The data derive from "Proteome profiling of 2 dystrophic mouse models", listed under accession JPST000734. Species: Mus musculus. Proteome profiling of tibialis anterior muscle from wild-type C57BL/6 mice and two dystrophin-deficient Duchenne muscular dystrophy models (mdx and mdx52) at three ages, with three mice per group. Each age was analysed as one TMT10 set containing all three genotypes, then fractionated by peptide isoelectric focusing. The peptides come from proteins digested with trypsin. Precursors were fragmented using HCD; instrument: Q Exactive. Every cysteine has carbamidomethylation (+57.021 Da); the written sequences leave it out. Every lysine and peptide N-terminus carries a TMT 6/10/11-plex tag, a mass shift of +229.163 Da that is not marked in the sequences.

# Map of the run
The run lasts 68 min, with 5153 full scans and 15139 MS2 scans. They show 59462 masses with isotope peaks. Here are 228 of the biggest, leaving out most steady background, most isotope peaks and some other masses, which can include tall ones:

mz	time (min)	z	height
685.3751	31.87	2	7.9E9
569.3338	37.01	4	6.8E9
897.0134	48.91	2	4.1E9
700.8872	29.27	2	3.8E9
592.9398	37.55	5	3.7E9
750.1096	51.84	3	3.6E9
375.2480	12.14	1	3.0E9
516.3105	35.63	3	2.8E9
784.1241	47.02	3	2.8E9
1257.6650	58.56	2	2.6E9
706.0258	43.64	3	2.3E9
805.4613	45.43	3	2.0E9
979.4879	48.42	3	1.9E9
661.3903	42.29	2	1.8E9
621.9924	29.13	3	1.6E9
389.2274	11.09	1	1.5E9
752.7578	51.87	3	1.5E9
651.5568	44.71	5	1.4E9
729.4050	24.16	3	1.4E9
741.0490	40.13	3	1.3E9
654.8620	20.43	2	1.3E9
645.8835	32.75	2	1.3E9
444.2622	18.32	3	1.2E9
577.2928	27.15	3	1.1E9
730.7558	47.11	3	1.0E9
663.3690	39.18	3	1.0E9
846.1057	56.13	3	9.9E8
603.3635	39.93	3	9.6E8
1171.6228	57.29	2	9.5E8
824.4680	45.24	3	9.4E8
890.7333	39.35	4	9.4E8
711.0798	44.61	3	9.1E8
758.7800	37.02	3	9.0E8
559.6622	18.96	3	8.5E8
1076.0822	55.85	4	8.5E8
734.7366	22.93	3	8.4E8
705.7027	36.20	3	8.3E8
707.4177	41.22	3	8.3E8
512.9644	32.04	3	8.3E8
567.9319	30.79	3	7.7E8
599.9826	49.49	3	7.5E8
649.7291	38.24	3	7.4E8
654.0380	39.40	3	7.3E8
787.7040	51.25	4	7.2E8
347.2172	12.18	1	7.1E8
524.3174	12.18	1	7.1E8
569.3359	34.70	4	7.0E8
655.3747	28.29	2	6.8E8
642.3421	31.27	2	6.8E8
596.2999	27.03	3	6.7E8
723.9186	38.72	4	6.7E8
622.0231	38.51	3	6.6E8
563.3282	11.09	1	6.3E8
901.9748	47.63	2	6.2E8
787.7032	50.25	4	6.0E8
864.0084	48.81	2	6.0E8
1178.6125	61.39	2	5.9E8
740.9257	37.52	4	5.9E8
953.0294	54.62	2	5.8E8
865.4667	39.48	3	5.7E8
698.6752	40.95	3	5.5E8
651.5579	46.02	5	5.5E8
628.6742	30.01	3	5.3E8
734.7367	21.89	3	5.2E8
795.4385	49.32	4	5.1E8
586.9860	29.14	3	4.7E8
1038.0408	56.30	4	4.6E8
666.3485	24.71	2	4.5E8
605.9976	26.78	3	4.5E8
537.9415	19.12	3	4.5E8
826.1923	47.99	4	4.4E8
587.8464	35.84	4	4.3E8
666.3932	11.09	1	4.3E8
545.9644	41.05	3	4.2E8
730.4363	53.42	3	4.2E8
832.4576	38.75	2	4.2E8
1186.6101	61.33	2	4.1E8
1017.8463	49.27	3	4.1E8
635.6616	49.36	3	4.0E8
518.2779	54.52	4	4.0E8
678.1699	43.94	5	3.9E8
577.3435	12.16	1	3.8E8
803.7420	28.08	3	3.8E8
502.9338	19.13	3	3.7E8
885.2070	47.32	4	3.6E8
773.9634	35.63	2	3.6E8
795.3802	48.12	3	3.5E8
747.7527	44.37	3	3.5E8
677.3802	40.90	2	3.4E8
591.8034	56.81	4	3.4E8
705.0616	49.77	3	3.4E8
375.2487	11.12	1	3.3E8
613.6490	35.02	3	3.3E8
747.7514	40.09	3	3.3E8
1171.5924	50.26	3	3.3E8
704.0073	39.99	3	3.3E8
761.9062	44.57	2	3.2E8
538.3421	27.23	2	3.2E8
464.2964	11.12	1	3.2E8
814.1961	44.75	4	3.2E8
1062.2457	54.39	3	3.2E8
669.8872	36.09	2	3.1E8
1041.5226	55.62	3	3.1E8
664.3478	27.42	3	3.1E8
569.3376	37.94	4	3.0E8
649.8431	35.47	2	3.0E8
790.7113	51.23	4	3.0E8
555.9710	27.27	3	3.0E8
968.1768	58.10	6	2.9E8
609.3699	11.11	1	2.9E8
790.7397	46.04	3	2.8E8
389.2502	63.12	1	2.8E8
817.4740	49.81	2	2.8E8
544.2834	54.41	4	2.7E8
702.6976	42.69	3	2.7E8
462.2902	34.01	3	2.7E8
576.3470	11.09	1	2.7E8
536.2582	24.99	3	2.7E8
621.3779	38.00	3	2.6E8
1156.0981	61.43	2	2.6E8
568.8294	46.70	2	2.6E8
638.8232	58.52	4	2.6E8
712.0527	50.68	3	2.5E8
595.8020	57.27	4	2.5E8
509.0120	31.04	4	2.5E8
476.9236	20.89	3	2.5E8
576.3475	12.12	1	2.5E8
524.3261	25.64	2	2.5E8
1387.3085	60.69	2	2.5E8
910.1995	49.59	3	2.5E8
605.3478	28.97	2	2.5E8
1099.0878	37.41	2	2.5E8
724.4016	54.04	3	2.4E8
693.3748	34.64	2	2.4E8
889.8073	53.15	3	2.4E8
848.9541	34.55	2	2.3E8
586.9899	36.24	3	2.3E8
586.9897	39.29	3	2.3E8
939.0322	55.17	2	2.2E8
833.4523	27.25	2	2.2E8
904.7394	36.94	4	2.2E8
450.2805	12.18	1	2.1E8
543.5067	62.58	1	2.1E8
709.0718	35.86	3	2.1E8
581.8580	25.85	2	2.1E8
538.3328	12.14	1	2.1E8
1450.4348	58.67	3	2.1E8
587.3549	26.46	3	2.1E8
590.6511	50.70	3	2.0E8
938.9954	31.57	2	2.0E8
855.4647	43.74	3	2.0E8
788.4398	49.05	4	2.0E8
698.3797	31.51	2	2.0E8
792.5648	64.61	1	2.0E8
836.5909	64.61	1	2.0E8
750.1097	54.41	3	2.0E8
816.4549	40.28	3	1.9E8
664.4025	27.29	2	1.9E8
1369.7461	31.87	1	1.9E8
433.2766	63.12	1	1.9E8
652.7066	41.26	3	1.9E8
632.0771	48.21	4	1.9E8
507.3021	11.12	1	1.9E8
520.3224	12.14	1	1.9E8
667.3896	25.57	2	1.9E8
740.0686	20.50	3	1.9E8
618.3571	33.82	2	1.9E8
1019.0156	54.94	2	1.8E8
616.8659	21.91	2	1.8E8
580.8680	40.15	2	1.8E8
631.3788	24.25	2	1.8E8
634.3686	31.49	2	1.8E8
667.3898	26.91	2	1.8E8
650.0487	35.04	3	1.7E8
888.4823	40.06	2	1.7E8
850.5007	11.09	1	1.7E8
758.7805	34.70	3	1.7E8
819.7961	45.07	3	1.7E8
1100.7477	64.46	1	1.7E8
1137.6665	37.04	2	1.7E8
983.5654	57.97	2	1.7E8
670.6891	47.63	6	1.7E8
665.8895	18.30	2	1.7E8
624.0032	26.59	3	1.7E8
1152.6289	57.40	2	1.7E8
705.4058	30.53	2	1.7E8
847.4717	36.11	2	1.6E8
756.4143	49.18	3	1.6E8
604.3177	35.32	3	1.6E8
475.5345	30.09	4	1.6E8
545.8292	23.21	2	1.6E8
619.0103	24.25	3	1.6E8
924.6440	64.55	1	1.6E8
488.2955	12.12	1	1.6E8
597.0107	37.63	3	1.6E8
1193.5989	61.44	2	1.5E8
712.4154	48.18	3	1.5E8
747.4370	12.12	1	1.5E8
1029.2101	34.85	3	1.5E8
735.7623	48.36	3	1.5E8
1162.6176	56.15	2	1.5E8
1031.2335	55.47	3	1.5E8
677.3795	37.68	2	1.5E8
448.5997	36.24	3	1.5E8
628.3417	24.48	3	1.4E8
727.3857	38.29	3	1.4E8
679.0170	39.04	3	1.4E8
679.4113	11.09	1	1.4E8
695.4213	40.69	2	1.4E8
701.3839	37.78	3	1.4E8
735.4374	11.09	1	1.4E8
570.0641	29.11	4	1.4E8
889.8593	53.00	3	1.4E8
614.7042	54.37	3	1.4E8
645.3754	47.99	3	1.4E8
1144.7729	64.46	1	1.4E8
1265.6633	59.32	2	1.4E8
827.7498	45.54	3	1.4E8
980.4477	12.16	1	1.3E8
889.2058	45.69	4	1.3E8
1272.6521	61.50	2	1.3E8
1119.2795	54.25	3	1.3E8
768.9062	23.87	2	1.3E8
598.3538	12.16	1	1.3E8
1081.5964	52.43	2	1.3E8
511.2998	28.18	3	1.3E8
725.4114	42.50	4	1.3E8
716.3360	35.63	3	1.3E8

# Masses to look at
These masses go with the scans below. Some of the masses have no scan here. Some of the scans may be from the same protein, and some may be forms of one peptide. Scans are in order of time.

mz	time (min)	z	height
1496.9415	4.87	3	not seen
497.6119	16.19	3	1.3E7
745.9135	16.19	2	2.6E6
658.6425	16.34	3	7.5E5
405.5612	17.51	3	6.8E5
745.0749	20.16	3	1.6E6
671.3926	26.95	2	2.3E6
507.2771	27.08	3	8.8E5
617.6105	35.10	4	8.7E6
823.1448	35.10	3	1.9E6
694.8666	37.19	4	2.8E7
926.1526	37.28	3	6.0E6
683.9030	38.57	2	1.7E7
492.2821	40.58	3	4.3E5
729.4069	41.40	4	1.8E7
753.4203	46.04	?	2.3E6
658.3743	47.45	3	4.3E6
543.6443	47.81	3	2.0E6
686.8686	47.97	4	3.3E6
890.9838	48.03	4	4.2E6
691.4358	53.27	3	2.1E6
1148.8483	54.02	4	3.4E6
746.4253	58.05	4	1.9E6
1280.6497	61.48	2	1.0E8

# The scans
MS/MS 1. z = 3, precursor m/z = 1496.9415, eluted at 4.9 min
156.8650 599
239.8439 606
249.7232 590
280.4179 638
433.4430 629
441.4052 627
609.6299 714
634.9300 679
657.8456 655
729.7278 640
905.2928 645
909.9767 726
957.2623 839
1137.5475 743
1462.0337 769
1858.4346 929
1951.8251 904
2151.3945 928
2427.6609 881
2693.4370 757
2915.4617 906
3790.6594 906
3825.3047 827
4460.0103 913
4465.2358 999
Suggested sequence: none found

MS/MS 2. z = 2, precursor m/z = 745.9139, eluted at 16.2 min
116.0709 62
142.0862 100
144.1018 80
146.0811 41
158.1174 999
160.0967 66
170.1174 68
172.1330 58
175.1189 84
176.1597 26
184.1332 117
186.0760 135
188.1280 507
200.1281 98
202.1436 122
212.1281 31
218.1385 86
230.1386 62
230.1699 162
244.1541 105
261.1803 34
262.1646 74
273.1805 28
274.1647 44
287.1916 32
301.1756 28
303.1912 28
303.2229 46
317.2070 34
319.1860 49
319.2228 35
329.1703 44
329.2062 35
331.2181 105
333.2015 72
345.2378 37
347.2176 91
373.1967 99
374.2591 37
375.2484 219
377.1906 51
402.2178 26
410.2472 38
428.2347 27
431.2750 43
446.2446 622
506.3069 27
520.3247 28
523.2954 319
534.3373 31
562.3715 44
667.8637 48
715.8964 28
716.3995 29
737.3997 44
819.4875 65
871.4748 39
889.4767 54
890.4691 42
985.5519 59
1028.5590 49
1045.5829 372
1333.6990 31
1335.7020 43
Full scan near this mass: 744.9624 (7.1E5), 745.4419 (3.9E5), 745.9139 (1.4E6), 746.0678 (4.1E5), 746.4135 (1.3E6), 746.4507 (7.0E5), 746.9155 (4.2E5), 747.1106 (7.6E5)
Suggested sequence: TDPETGKER
Probability: 90%
Protein: Glycerol-3-phosphate dehydrogenase, mitochondrial (Gpd2, Q64521)
Explained peaks:
b2 446.2446
y7 1045.5829
y7++ 523.2954
cleaved tag 230.1699
b1 331.2181
y1 175.1189
y5 819.4875
y7-NH3 1028.5590
a1 303.2229
precursor-NH3++ 737.3997
int(PETGKE) 871.4748
y5++ 410.2472
b2-H2O 428.2347

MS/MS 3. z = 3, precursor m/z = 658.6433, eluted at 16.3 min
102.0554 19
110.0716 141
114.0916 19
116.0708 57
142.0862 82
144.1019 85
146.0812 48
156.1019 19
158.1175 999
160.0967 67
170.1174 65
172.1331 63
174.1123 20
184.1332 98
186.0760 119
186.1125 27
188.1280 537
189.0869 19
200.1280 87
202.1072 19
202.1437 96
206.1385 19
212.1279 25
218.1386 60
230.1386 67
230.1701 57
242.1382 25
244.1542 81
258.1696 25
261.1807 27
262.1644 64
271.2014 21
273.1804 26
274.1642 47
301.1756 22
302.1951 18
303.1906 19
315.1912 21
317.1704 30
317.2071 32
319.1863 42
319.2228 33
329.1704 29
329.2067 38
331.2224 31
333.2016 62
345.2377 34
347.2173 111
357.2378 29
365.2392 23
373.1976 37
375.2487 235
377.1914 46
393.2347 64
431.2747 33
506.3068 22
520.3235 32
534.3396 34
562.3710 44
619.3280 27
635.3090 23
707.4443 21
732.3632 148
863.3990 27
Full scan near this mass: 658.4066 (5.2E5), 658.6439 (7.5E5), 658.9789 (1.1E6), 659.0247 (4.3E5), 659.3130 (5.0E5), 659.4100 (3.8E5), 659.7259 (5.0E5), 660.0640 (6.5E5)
Suggested sequence: YPEEDNQHPSSAQSR
Probability: 90%
Protein: Ras-related protein Rab-28 (Rab28, A0A0J9YV85)
Explained peaks:
y7 732.3632
immonium H 110.0716
b1 393.2347
cleaved tag 230.1701
b5 863.3990
b3 619.3280
a1 365.2392
y6 635.3090
immonium E 102.0554

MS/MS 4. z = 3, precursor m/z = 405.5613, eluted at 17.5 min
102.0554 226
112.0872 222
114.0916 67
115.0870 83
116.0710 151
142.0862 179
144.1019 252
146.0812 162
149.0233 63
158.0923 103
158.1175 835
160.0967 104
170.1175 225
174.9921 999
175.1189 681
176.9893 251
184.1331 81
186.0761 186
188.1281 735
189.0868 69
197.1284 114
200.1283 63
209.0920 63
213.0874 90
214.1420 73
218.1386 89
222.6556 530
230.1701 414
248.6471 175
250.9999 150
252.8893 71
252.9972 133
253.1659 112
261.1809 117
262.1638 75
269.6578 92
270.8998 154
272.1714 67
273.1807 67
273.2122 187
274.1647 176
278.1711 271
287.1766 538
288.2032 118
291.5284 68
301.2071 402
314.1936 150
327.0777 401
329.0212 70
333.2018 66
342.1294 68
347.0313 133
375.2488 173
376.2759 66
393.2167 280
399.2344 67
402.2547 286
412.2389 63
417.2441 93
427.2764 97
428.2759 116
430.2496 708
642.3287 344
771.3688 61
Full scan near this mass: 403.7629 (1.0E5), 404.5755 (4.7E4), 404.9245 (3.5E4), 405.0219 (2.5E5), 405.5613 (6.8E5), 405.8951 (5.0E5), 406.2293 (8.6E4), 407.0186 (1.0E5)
Suggested sequence: AEPDELRR
Probability: 98%
Protein: C2 domain-containing protein 2 (C2cd2, E9Q3C1)
Explained peaks:
b2 430.2496
y1 175.1189
y4++ 287.1766
y3++ 222.6556
cleaved tag 230.1701
b1 301.2071
b4 642.3287
a2 402.2547
y6++ 393.2167
y4-H2O++ 278.1711
immonium E 102.0554
immonium R-NH3 112.0872
a1 273.2122
y2-NH3 314.1936
y1-NH3 158.0923
y3-NH3 427.2764
y3-NH3++ 214.1420
int(EPD) 342.1294
int(ELR) 399.2344
b2-H2O 412.2389
b5 771.3688

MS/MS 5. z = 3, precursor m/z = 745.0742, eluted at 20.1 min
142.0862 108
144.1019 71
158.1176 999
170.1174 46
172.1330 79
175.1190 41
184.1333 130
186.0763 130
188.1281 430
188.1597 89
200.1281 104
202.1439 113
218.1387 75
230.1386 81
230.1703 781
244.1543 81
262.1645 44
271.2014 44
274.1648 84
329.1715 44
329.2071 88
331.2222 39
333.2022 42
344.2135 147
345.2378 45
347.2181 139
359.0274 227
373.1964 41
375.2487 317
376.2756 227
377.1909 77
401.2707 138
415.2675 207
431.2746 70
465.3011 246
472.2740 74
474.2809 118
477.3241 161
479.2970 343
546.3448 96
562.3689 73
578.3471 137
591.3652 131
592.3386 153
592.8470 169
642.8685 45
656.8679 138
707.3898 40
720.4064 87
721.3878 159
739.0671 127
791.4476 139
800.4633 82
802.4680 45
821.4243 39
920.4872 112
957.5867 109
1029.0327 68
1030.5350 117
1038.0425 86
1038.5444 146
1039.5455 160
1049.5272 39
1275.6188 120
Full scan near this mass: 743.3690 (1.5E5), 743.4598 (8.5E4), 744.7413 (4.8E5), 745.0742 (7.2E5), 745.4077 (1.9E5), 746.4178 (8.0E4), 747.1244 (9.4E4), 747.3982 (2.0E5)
Suggested sequence: NQKQPEEEAENTK picked at isotope +1
Probability: 99%
Protein: Pericentriolar material 1 protein (Pcm1, Q9R0L6)
Explained peaks:
cleaved tag 230.1703
b4++ 479.2970
y1 376.2756
b3++ 415.2675
y2 477.3241
b8++ 721.3878
b6++ 592.3386
b1 344.2135
y5 791.4476
b7++ 656.8679
y3 591.3652
precursor-NH3+++ 739.0671
y9 1275.6188
y6 920.4872
b4 957.5867
y4 720.4064
b2 472.2740
y7 1049.5272
b10++ 821.4243

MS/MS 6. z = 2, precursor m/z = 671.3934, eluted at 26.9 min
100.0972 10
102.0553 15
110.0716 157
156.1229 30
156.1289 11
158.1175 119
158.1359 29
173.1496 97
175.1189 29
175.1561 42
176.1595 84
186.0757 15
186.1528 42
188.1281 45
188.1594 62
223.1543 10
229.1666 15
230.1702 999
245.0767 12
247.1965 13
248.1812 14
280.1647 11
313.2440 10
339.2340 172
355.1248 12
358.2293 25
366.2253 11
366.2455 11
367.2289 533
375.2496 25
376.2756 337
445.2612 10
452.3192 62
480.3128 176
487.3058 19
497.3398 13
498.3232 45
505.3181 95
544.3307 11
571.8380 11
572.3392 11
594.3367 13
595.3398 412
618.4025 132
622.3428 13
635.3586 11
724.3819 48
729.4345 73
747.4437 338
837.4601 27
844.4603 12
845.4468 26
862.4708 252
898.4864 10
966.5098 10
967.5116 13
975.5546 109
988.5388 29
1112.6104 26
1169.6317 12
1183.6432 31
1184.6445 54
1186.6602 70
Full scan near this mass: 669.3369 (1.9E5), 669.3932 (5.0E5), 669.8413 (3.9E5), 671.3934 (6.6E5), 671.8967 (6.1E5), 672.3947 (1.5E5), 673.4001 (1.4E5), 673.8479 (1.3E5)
Suggested sequence: HLDEIEK
Probability: 55%
Competing matches: HLDEEIK (prob. 20%)
These differ by one swap of neighbours.
Explained peaks (top candidate):
cleaved tag 230.1702
b1 367.2289
b3 595.3398
y4 747.4437
y1 376.2756
y5 862.4708
b2 480.3128
a1 339.2340
immonium H 110.0716
y3 618.4025
y6 975.5546
y2 505.3181
y4-H2O 729.4345
a2 452.3192
b4 724.3819
b5 837.4601
y5-NH3 845.4468
y2-H2O 487.3058
immonium E 102.0553
int(DE) 245.0767
y5-H2O 844.4603
b6 966.5098

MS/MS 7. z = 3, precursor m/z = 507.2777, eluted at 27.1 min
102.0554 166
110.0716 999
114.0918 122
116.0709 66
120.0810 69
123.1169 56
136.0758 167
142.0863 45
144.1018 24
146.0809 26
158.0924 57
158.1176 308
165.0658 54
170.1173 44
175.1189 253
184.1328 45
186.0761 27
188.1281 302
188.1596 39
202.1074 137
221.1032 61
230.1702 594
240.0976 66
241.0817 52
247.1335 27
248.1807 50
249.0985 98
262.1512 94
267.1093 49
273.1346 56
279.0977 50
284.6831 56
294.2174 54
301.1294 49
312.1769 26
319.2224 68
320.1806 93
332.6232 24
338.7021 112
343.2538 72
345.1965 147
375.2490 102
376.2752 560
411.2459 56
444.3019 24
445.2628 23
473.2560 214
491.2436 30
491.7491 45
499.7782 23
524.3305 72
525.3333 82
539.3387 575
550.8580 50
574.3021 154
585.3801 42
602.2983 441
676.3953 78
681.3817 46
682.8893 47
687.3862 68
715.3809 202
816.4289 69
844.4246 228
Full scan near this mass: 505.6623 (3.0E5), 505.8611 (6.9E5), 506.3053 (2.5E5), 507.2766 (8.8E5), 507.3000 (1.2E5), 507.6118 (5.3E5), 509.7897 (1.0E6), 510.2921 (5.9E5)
Suggested sequence: DQELEHYK
Probability: 99%
Protein: Cytoplasmic dynein 2 light intermediate chain 1 (Dync2li1, Q8K0T2)
Explained peaks:
immonium H 110.0716
cleaved tag 230.1702
y2 539.3387
y1 376.2752
b3 602.2983
b5 844.4246
b2 473.2560
b4 715.3809
immonium Y 136.0758
immonium E 102.0554
a3 574.3021
b1 345.1965
y3++ 338.7021
int(EH-H2O) 249.0985
y3 676.3953
a5 816.4289
a4 687.3862
int(HY-CO) 273.1346
int(EH) 267.1093
int(HY) 301.1294
b6++ 491.2436
a2 445.2628

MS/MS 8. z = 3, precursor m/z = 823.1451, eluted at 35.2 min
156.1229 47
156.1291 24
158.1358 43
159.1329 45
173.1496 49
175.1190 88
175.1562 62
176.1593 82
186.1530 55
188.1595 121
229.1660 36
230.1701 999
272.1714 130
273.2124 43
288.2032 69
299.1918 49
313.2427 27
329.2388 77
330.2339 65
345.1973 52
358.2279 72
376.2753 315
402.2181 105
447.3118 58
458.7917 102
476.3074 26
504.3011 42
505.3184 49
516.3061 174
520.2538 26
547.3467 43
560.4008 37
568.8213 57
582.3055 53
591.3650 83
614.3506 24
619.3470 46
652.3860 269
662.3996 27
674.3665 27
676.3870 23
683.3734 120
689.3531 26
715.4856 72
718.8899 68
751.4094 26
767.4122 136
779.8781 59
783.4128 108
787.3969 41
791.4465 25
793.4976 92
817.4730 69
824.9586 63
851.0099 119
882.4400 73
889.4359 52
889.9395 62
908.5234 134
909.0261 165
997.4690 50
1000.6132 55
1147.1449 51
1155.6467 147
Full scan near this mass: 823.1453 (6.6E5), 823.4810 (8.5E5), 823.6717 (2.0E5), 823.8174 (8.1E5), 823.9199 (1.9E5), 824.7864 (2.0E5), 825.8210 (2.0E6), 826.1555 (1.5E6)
Suggested sequence: QKVGELKDDDFEK
Probability: 99%
Protein: Dual specificity mitogen-activated protein kinase kinase 1 (Map2k1, P31938)
Explained peaks:
cleaved tag 230.1701
y1 376.2753
y3 652.3860
b10++ isotope 909.0261
y4 767.4122
b10++ 908.5234
b9++ 851.0099
b8++ 793.4976
y5 882.4400
b1 358.2279
b2 715.4856
precursor-NH3+++ 817.4730
a1 330.2339
b5 1000.6132
y6 997.4690
y2 505.3184

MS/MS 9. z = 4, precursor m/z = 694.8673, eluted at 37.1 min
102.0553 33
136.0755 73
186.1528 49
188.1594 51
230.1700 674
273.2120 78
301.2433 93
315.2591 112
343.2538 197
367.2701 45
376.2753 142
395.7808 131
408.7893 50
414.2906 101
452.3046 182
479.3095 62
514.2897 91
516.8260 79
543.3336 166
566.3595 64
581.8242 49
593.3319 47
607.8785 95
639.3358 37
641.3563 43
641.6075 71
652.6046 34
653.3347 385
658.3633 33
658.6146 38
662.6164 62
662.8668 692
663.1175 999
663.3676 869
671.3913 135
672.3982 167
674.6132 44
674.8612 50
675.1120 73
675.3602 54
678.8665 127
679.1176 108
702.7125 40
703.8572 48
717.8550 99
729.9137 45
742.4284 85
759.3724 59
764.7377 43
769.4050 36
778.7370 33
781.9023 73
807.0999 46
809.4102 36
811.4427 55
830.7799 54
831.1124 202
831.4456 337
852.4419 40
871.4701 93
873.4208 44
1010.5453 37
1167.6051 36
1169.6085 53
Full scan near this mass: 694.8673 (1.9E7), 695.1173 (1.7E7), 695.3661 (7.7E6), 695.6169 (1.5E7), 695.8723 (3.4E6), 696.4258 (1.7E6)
Suggested sequence: LAEQAERYDEM[Oxidation]VESM[Oxidation]KK
Probability: 99%
Protein: 14-3-3 protein epsilon (Ywhae, P62259)
Explained peaks:
y7-NH3++ 663.3676
y7-H2O++ 662.8668
cleaved tag 230.1700
b9++ 653.3347
b1 343.2538
b3 543.3336
y1 376.2753
b4 671.3913
precursor-CH4SO++++ 678.8665
a1 315.2591
precursor-CH4SO++++ isotope 679.1176
b2 414.2906
b10++ 717.8550
b6 871.4701
b7++ 514.2897
b5 742.4284
immonium Y 136.0755
y2++ 367.2701
b7-NH3 1010.5453
immonium E 102.0553

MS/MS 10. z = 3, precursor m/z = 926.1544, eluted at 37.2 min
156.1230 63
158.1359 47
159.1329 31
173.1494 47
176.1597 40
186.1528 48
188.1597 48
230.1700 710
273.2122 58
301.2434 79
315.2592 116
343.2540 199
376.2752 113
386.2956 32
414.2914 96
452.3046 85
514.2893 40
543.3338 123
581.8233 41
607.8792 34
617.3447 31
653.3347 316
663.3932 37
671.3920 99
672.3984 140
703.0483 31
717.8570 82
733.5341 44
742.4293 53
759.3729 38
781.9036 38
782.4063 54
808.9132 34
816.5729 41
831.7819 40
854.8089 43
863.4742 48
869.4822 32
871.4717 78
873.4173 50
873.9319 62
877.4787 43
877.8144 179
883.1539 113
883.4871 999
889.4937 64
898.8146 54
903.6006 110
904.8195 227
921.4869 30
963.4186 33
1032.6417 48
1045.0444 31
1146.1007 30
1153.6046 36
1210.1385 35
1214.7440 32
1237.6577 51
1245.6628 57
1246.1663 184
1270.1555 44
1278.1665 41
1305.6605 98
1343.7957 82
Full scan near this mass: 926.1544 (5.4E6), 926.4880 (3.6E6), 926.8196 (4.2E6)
Same neutral mass as scan 9, in a different charge state and at about the same time. Recurring here: that scan's b3, b4, b5, b6, b7++, b9++, b10++ and y1.
Suggested sequence: LAEQAERYDEM[Oxidation]VESM[Oxidation]KK
Probability: 99%
Protein: 14-3-3 protein epsilon (Ywhae, P62259)
Explained peaks:
cleaved tag 230.1700
b9++ 653.3347
precursor-CH4SO+++ 904.8195
b1 343.2540
b3 543.3338
a1 315.2592
y1 376.2752
y4-CH4SO 903.6006
b4 671.3920
b9 1305.6605
b2 414.2914
b10++ 717.8570
b6 871.4717
b5 742.4293
y5-CH4SO 1032.6417
y2 733.5341
y3-CH4SO 816.5729
b7++ 514.2893
a2 386.2956

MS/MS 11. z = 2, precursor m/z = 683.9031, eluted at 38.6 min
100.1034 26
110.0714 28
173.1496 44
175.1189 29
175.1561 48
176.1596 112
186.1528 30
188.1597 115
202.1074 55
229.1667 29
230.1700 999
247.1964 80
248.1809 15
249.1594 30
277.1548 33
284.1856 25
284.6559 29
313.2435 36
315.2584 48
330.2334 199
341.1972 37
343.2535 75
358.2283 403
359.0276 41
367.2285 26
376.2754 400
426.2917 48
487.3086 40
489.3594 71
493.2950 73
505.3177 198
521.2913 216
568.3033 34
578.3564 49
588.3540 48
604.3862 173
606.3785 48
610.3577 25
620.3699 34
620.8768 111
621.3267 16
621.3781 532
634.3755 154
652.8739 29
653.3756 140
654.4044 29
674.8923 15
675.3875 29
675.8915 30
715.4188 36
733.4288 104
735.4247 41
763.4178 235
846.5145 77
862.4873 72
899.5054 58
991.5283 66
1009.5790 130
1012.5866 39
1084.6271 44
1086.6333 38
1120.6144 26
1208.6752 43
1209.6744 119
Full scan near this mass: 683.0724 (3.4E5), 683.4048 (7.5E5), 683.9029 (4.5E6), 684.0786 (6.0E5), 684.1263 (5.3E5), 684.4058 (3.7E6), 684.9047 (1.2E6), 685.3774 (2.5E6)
Suggested sequence: QYLEVEK
Probability: 99%
Protein: Cell cycle progression protein 1 (Ccpg1, Q640L3)
Explained peaks:
cleaved tag 230.1700
b1 358.2283
y1 376.2754
b4 763.4178
b2 521.2913
a1 330.2334
y2 505.3177
y3 604.3862
b3 634.3755
y6 1009.5790
y4 733.4288
y5 846.5145
a2 493.2950
b5 862.4873
b6 991.5283
a3 606.3785
a4 735.4247
y2-H2O 487.3086
y4-H2O 715.4188
int(YL) 277.1548
int(YL-CO) 249.1594
precursor-NH3++ isotope 675.8915
precursor-NH3++ 675.3875
precursor-H2O++ 674.8923

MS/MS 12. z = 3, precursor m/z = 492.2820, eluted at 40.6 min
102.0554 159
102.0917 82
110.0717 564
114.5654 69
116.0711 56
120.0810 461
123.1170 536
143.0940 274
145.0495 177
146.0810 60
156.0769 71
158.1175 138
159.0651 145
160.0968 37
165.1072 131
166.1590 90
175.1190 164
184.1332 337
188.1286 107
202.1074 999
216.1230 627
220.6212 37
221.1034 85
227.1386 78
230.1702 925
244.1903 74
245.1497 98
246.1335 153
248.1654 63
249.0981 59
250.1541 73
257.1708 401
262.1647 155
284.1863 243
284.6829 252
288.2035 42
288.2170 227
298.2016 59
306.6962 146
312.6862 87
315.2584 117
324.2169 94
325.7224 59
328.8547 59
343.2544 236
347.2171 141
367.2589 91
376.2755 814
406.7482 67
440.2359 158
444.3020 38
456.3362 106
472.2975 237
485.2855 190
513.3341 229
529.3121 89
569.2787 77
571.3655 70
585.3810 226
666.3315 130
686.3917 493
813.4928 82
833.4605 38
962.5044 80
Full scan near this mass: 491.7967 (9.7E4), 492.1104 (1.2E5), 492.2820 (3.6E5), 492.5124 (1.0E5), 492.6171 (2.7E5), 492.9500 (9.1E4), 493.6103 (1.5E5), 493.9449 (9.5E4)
Suggested sequence: LEVDFEHK
Probability: 99%
Protein: Filamin-A-interacting protein 1 (Filip1, Q9CS72)
Explained peaks:
cleaved tag 230.1702
y1 376.2755
immonium H 110.0717
b4 686.3917
immonium F 120.0810
y2++ 257.1708
b2 472.2975
b1 343.2544
y2 513.3341
immonium E 102.0554
a1 315.2584
y3-H2O++ 312.6862
b6 962.5044
b3 571.3655
a2 444.3020
b5 833.4605

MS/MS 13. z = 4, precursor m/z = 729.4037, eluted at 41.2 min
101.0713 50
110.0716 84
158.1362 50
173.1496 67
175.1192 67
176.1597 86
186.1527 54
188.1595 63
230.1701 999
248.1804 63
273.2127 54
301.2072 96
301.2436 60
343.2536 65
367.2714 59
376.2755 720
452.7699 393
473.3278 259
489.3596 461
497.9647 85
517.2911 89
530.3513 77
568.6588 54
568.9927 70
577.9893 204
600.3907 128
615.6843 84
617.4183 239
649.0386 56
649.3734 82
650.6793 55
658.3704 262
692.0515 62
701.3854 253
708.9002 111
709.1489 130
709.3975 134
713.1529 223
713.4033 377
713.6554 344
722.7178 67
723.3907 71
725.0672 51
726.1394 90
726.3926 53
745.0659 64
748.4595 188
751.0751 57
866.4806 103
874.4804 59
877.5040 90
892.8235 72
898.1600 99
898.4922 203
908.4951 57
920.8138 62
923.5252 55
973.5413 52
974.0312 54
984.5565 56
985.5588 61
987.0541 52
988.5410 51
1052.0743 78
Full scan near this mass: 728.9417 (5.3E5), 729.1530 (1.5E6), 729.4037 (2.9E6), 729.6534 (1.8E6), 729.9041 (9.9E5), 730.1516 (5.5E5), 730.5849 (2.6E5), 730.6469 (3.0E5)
Suggested sequence: AMKDEEKM[Oxidation]ELQEMQLK picked at isotope +1
Probability: 90%
Protein: Tropomyosin beta chain (Tpm2, P58774)
Explained peaks:
cleaved tag 230.1701
y1 376.2755
y2 489.3596
b4++ 452.7699
precursor-CH4SO++++ isotope 713.4033
precursor-CH4SO++++ 2nd isotope 713.6554
y3 617.4183
precursor-CH4SO++++ 713.1529
y4 748.4595
y3-NH3 600.3907
b1 301.2072
y5 877.5040
b5++ 517.2911
b12+++ 722.7178
a1 273.2127
y6-NH3 988.5410
immonium Q 101.0713

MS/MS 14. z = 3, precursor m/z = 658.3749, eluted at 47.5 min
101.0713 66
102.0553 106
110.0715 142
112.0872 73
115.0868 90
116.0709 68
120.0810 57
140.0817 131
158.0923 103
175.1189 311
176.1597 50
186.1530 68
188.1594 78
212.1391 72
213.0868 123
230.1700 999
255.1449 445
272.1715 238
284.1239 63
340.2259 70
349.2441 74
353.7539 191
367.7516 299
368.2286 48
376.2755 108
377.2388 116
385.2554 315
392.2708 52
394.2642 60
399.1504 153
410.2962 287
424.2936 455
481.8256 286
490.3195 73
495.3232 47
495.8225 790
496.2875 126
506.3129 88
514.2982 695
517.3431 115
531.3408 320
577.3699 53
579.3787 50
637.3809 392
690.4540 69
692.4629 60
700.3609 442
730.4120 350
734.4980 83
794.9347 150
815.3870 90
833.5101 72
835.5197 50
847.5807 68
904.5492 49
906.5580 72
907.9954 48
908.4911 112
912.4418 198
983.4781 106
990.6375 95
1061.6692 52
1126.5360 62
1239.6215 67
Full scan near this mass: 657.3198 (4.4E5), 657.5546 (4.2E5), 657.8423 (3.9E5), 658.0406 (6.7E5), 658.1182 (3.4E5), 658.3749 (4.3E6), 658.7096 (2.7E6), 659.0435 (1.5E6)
Suggested sequence: FKLE[Methyl]APDADELPR
Probability: 90%
Protein: Aconitate hydratase, mitochondrial (Aco2, Q99KI0)
Explained peaks:
cleaved tag 230.1700
b4++ 495.8225
y4 514.2982
b3++ 424.2936
y2-NH3 255.1449
y6 700.3609
b7++ 637.3809
b9++ 730.4120
b5++ 531.3408
y3 385.2554
y1 175.1189
b2++ 367.7516
y2 272.1715
y8 912.4418
int(PDAD) 399.1504
b10++ 794.9347
y4-H2O 496.2875
int(PD) 213.0868
b1 377.2388
immonium E 102.0553
y9 983.4781
y1-NH3 158.0923
b4 990.6375
y7 815.3870
b2 734.4980
a1 349.2441
immonium R-NH3 112.0872
b3 847.5807
y11 1239.6215
int(APD) 284.1239
y10 1126.5360
immonium F 120.0810
b5 1061.6692
y3-NH3 368.2286

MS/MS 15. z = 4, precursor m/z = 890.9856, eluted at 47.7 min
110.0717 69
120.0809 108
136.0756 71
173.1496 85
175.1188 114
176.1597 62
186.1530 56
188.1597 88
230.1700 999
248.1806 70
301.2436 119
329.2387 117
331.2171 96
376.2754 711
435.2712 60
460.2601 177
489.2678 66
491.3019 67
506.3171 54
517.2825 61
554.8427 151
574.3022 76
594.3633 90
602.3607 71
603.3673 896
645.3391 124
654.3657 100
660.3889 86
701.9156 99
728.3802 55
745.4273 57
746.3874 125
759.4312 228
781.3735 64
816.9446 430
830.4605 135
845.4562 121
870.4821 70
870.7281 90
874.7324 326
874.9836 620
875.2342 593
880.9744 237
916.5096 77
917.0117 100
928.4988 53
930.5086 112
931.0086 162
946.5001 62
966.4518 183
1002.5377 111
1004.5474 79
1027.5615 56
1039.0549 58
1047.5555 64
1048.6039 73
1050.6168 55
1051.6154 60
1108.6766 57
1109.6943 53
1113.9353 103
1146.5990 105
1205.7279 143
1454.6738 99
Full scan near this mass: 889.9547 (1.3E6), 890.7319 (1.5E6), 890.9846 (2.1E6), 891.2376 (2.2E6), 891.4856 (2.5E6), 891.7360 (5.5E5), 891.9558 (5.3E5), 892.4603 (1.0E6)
Suggested sequence: unassigned

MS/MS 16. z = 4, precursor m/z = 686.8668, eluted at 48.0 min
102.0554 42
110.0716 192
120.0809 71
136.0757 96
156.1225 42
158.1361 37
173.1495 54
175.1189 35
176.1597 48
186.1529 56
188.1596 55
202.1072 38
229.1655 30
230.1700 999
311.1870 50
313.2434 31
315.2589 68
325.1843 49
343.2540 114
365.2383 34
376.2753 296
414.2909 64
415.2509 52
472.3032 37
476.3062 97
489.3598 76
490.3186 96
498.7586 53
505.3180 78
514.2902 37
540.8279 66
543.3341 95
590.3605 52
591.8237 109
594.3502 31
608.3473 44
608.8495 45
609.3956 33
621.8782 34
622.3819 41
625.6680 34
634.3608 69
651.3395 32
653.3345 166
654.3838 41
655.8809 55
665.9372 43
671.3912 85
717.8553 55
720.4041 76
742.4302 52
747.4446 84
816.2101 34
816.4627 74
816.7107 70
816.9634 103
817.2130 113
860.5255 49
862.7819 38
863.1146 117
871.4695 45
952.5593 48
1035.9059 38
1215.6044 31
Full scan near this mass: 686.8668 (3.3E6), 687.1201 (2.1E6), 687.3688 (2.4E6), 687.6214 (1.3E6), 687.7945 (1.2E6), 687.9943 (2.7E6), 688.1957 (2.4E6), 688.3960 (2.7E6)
Relative to scan 9, the neutral mass is about 32.00 Da lighter. The peaks in common include scan 9's b3, b4, b5, b6, b7++, b9++, b10++ and y1.
Suggested sequence: LAEQAERYDEMVESMKK
Probability: 99%
Protein: 14-3-3 protein epsilon (Ywhae, P62259)
Explained peaks:
cleaved tag 230.1700
y1 376.2753
b9++ 653.3345
b1 343.2540
y4++ 476.3062
immonium Y 136.0757
b3 543.3341
b4 671.3912
y8++ 720.4041
a1 315.2589
y5++ 540.8279
b2 414.2909
b10++ 717.8553
y7++ 655.8809
b5 742.4302
y6++ 590.3605
b6 871.4695
immonium E 102.0554
b7++ 514.2902

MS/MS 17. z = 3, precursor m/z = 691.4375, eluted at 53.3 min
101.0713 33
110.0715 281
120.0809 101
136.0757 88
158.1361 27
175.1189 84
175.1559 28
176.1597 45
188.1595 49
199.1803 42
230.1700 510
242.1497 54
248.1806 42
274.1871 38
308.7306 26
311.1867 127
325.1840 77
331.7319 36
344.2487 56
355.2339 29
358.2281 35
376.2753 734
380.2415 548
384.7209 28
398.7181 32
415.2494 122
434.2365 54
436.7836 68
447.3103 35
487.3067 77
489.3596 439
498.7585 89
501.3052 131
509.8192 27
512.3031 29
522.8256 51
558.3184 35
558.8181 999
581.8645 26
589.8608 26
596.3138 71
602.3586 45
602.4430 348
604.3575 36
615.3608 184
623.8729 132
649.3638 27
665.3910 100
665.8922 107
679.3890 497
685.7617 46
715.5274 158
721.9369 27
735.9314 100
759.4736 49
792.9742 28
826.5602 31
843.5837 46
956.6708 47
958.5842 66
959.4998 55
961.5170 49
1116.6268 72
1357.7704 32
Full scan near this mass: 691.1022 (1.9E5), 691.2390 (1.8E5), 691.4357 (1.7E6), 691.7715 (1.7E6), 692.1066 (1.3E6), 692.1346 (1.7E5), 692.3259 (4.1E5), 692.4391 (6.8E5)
Suggested sequence: GKDLEDLQILIK
Probability: 99%
Protein: Aconitate hydratase, mitochondrial (Aco2, Q99KI0)
Explained peaks:
b6++ 558.8181
y1 376.2753
b3++ 380.2415
cleaved tag 230.1700
b8++ 679.3890
y2 489.3596
y3 602.4430
b7++ 615.3608
y4 715.5274
b5++ 501.3052
b9++ 735.9314
b6 1116.6268
b4++ 436.7836
int(LQ) 242.1497
b3 759.4736
y6 956.6708
y5 843.5837
precursor-NH3+++ 685.7617
immonium Q 101.0713
b8 1357.7704
y5-NH3 826.5602
int(LQI) 355.2339

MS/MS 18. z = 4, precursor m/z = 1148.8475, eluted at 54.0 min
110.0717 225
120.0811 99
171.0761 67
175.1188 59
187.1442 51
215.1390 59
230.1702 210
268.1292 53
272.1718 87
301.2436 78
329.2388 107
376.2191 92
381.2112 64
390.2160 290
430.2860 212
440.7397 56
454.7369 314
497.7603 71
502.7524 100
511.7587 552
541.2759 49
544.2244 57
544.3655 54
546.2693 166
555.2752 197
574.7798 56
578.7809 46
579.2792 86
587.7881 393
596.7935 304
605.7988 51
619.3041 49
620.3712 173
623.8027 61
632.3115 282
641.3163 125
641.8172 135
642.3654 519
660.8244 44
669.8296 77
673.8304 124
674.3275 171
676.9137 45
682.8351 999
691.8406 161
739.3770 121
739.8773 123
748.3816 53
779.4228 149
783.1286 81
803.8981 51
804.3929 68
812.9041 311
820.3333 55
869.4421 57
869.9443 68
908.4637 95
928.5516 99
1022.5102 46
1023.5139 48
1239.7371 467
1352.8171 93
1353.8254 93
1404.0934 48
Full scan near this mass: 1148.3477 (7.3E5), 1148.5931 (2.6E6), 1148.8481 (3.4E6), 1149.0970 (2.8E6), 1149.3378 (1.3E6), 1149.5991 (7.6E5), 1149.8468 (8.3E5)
Suggested sequence: VTPDHENSTATLEITSPTSEEFFSSTTVIPTLGNQKPR picked at isotope +2
Probability: 90%
Protein: Filamin-A-interacting protein 1 (Filip1, Q9CS72)
Explained peaks:
b11-H2O++ 682.8351
b7++ 511.7587
b4 642.3654
y9 1239.7371
b6++ 454.7369
b13++ 812.9041
b9-H2O++ 596.7935
b5++ 390.2160
b10-H2O++ 632.3115
immonium H 110.0717
b2 430.2860
cleaved tag 230.1702
b8++ 555.2752
y9++ 620.3712
b8-H2O++ 546.2693
b11++ 691.8406
b5 779.4228
b10++ isotope 641.8172
b10++ 641.3163
b12-H2O++ isotope 739.8773
b12-H2O++ 739.3770
b1 329.2388
b7-H2O++ 502.7524
y6 928.5516
immonium F 120.0811
b6 908.4637
y10 isotope 1353.8254
y10 1352.8171
y2 272.1718
a1 301.2436
b13-NH3++ 804.3929
b14++ isotope 869.9443
b5-H2O++ 381.2112
int(TL) 215.1390
y1 175.1188
b14++ 869.4421
int(PTSEE) 544.2244
b12++ 748.3816
b9++ 605.7988
b13-H2O++ 803.8981
int(TL-CO) 187.1442
b7 isotope 1023.5139
b7 1022.5102
y10++ 676.9137

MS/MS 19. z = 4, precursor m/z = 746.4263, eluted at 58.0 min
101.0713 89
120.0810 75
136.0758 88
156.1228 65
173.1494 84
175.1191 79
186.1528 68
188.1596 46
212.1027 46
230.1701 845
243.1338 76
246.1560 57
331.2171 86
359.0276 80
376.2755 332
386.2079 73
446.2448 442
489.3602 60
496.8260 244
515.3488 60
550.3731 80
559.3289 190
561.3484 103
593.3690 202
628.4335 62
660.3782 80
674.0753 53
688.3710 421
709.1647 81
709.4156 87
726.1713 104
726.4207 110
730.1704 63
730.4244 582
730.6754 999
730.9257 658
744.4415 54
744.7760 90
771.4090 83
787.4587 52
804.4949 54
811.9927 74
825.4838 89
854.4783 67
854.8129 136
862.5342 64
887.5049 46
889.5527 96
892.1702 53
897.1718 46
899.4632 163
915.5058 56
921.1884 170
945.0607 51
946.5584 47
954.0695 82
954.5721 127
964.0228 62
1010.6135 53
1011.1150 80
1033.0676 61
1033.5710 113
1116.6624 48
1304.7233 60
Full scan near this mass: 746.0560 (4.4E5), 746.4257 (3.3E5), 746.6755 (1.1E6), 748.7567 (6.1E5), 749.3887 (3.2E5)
Suggested sequence: TDLEM[Oxidation]QIEGLKEELAYLRK
Probability: 99%
Protein: Keratin, type I cytoskeletal 16 (KRT16, P08779, Homo sapiens) (or a close relative), a common contaminant
Explained peaks:
precursor-CH4SO++++ isotope 730.6754
cleaved tag 230.1701
precursor-CH4SO++++ 2nd isotope 730.9257
precursor-CH4SO++++ 730.4244
b2 446.2448
b4 688.3710
y1 376.2755
y6++ 496.8260
y11+++ 593.3690
b3 559.3289
b6-CH4SO 899.4632
y12++ isotope 954.5721
y7++ 561.3484
y11++ 889.5527
immonium Q 101.0713
immonium Y 136.0758
b1 331.2171
b5-CH4SO 771.4090
y12++ 954.0695
a4 660.3782
y13++ isotope 1011.1150
y5-NH3 862.5342
y3-NH3 628.4335
y2-NH3 515.3488
y9++ 804.4949
y13++ 1010.6135
y13+++ 674.0753
y12-H2O++ 945.0607

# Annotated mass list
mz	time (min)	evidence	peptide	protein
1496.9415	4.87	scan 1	unknown	-
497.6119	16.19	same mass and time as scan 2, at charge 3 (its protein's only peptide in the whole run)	TDPETGKER	Gpd2 (rests on one peptide)
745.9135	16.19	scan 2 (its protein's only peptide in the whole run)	TDPETGKER	Gpd2 (rests on one peptide)
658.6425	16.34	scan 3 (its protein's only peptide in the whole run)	YPEEDNQHPSSAQSR	Rab28 (rests on one peptide)
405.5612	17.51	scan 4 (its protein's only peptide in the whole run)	AEPDELRR	C2cd2 (rests on one peptide)
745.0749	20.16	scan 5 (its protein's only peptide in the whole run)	NQKQPEEEAENTK picked at isotope +1	Pcm1 (rests on one peptide)
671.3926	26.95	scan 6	HLDEIEK (uncertain)	-
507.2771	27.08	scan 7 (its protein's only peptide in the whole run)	DQELEHYK	Dync2li1 (rests on one peptide)
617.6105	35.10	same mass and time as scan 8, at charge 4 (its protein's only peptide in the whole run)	QKVGELKDDDFEK	Map2k1 (rests on one peptide)
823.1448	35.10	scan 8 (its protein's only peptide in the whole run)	QKVGELKDDDFEK	Map2k1 (rests on one peptide)
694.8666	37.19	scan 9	LAEQAERYDEM[Oxidation]VESM[Oxidation]KK	Ywhae
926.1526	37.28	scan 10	LAEQAERYDEM[Oxidation]VESM[Oxidation]KK	Ywhae
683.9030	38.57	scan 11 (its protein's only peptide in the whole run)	QYLEVEK	Ccpg1 (rests on one peptide)
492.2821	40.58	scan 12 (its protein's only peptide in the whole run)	LEVDFEHK	Filip1 (rests on one peptide)
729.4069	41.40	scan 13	AMKDEEKM[Oxidation]ELQEMQLK picked at isotope +1	Tpm2
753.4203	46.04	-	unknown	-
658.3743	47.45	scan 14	FKLE[Methyl]APDADELPR	Aco2
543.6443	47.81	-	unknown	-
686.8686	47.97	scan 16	LAEQAERYDEMVESMKK	Ywhae
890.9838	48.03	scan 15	unknown	-
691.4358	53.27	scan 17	GKDLEDLQILIK	Aco2
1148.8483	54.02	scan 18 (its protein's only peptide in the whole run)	VTPDHENSTATLEITSPTSEEFFSSTTVIPTLGNQKPR picked at isotope +2	Filip1 (rests on one peptide)
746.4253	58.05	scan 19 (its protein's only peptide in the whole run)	TDLEM[Oxidation]QIEGLKEELAYLRK	KRT16 of Homo sapiens (or a close relative), a contaminant (rests on one peptide)
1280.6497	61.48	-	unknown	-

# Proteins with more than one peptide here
- Scans 12 and 18: 2 peptides of Filamin-A-interacting protein 1 (Filip1, Q9CS72). These scans cover residues 299-306 and 914-951 of its 1214 residues.
- Scans 14 and 17: 2 peptides of Aconitate hydratase, mitochondrial (Aco2, Q99KI0). These scans cover residues 522-534 and 576-587 of its 780 residues.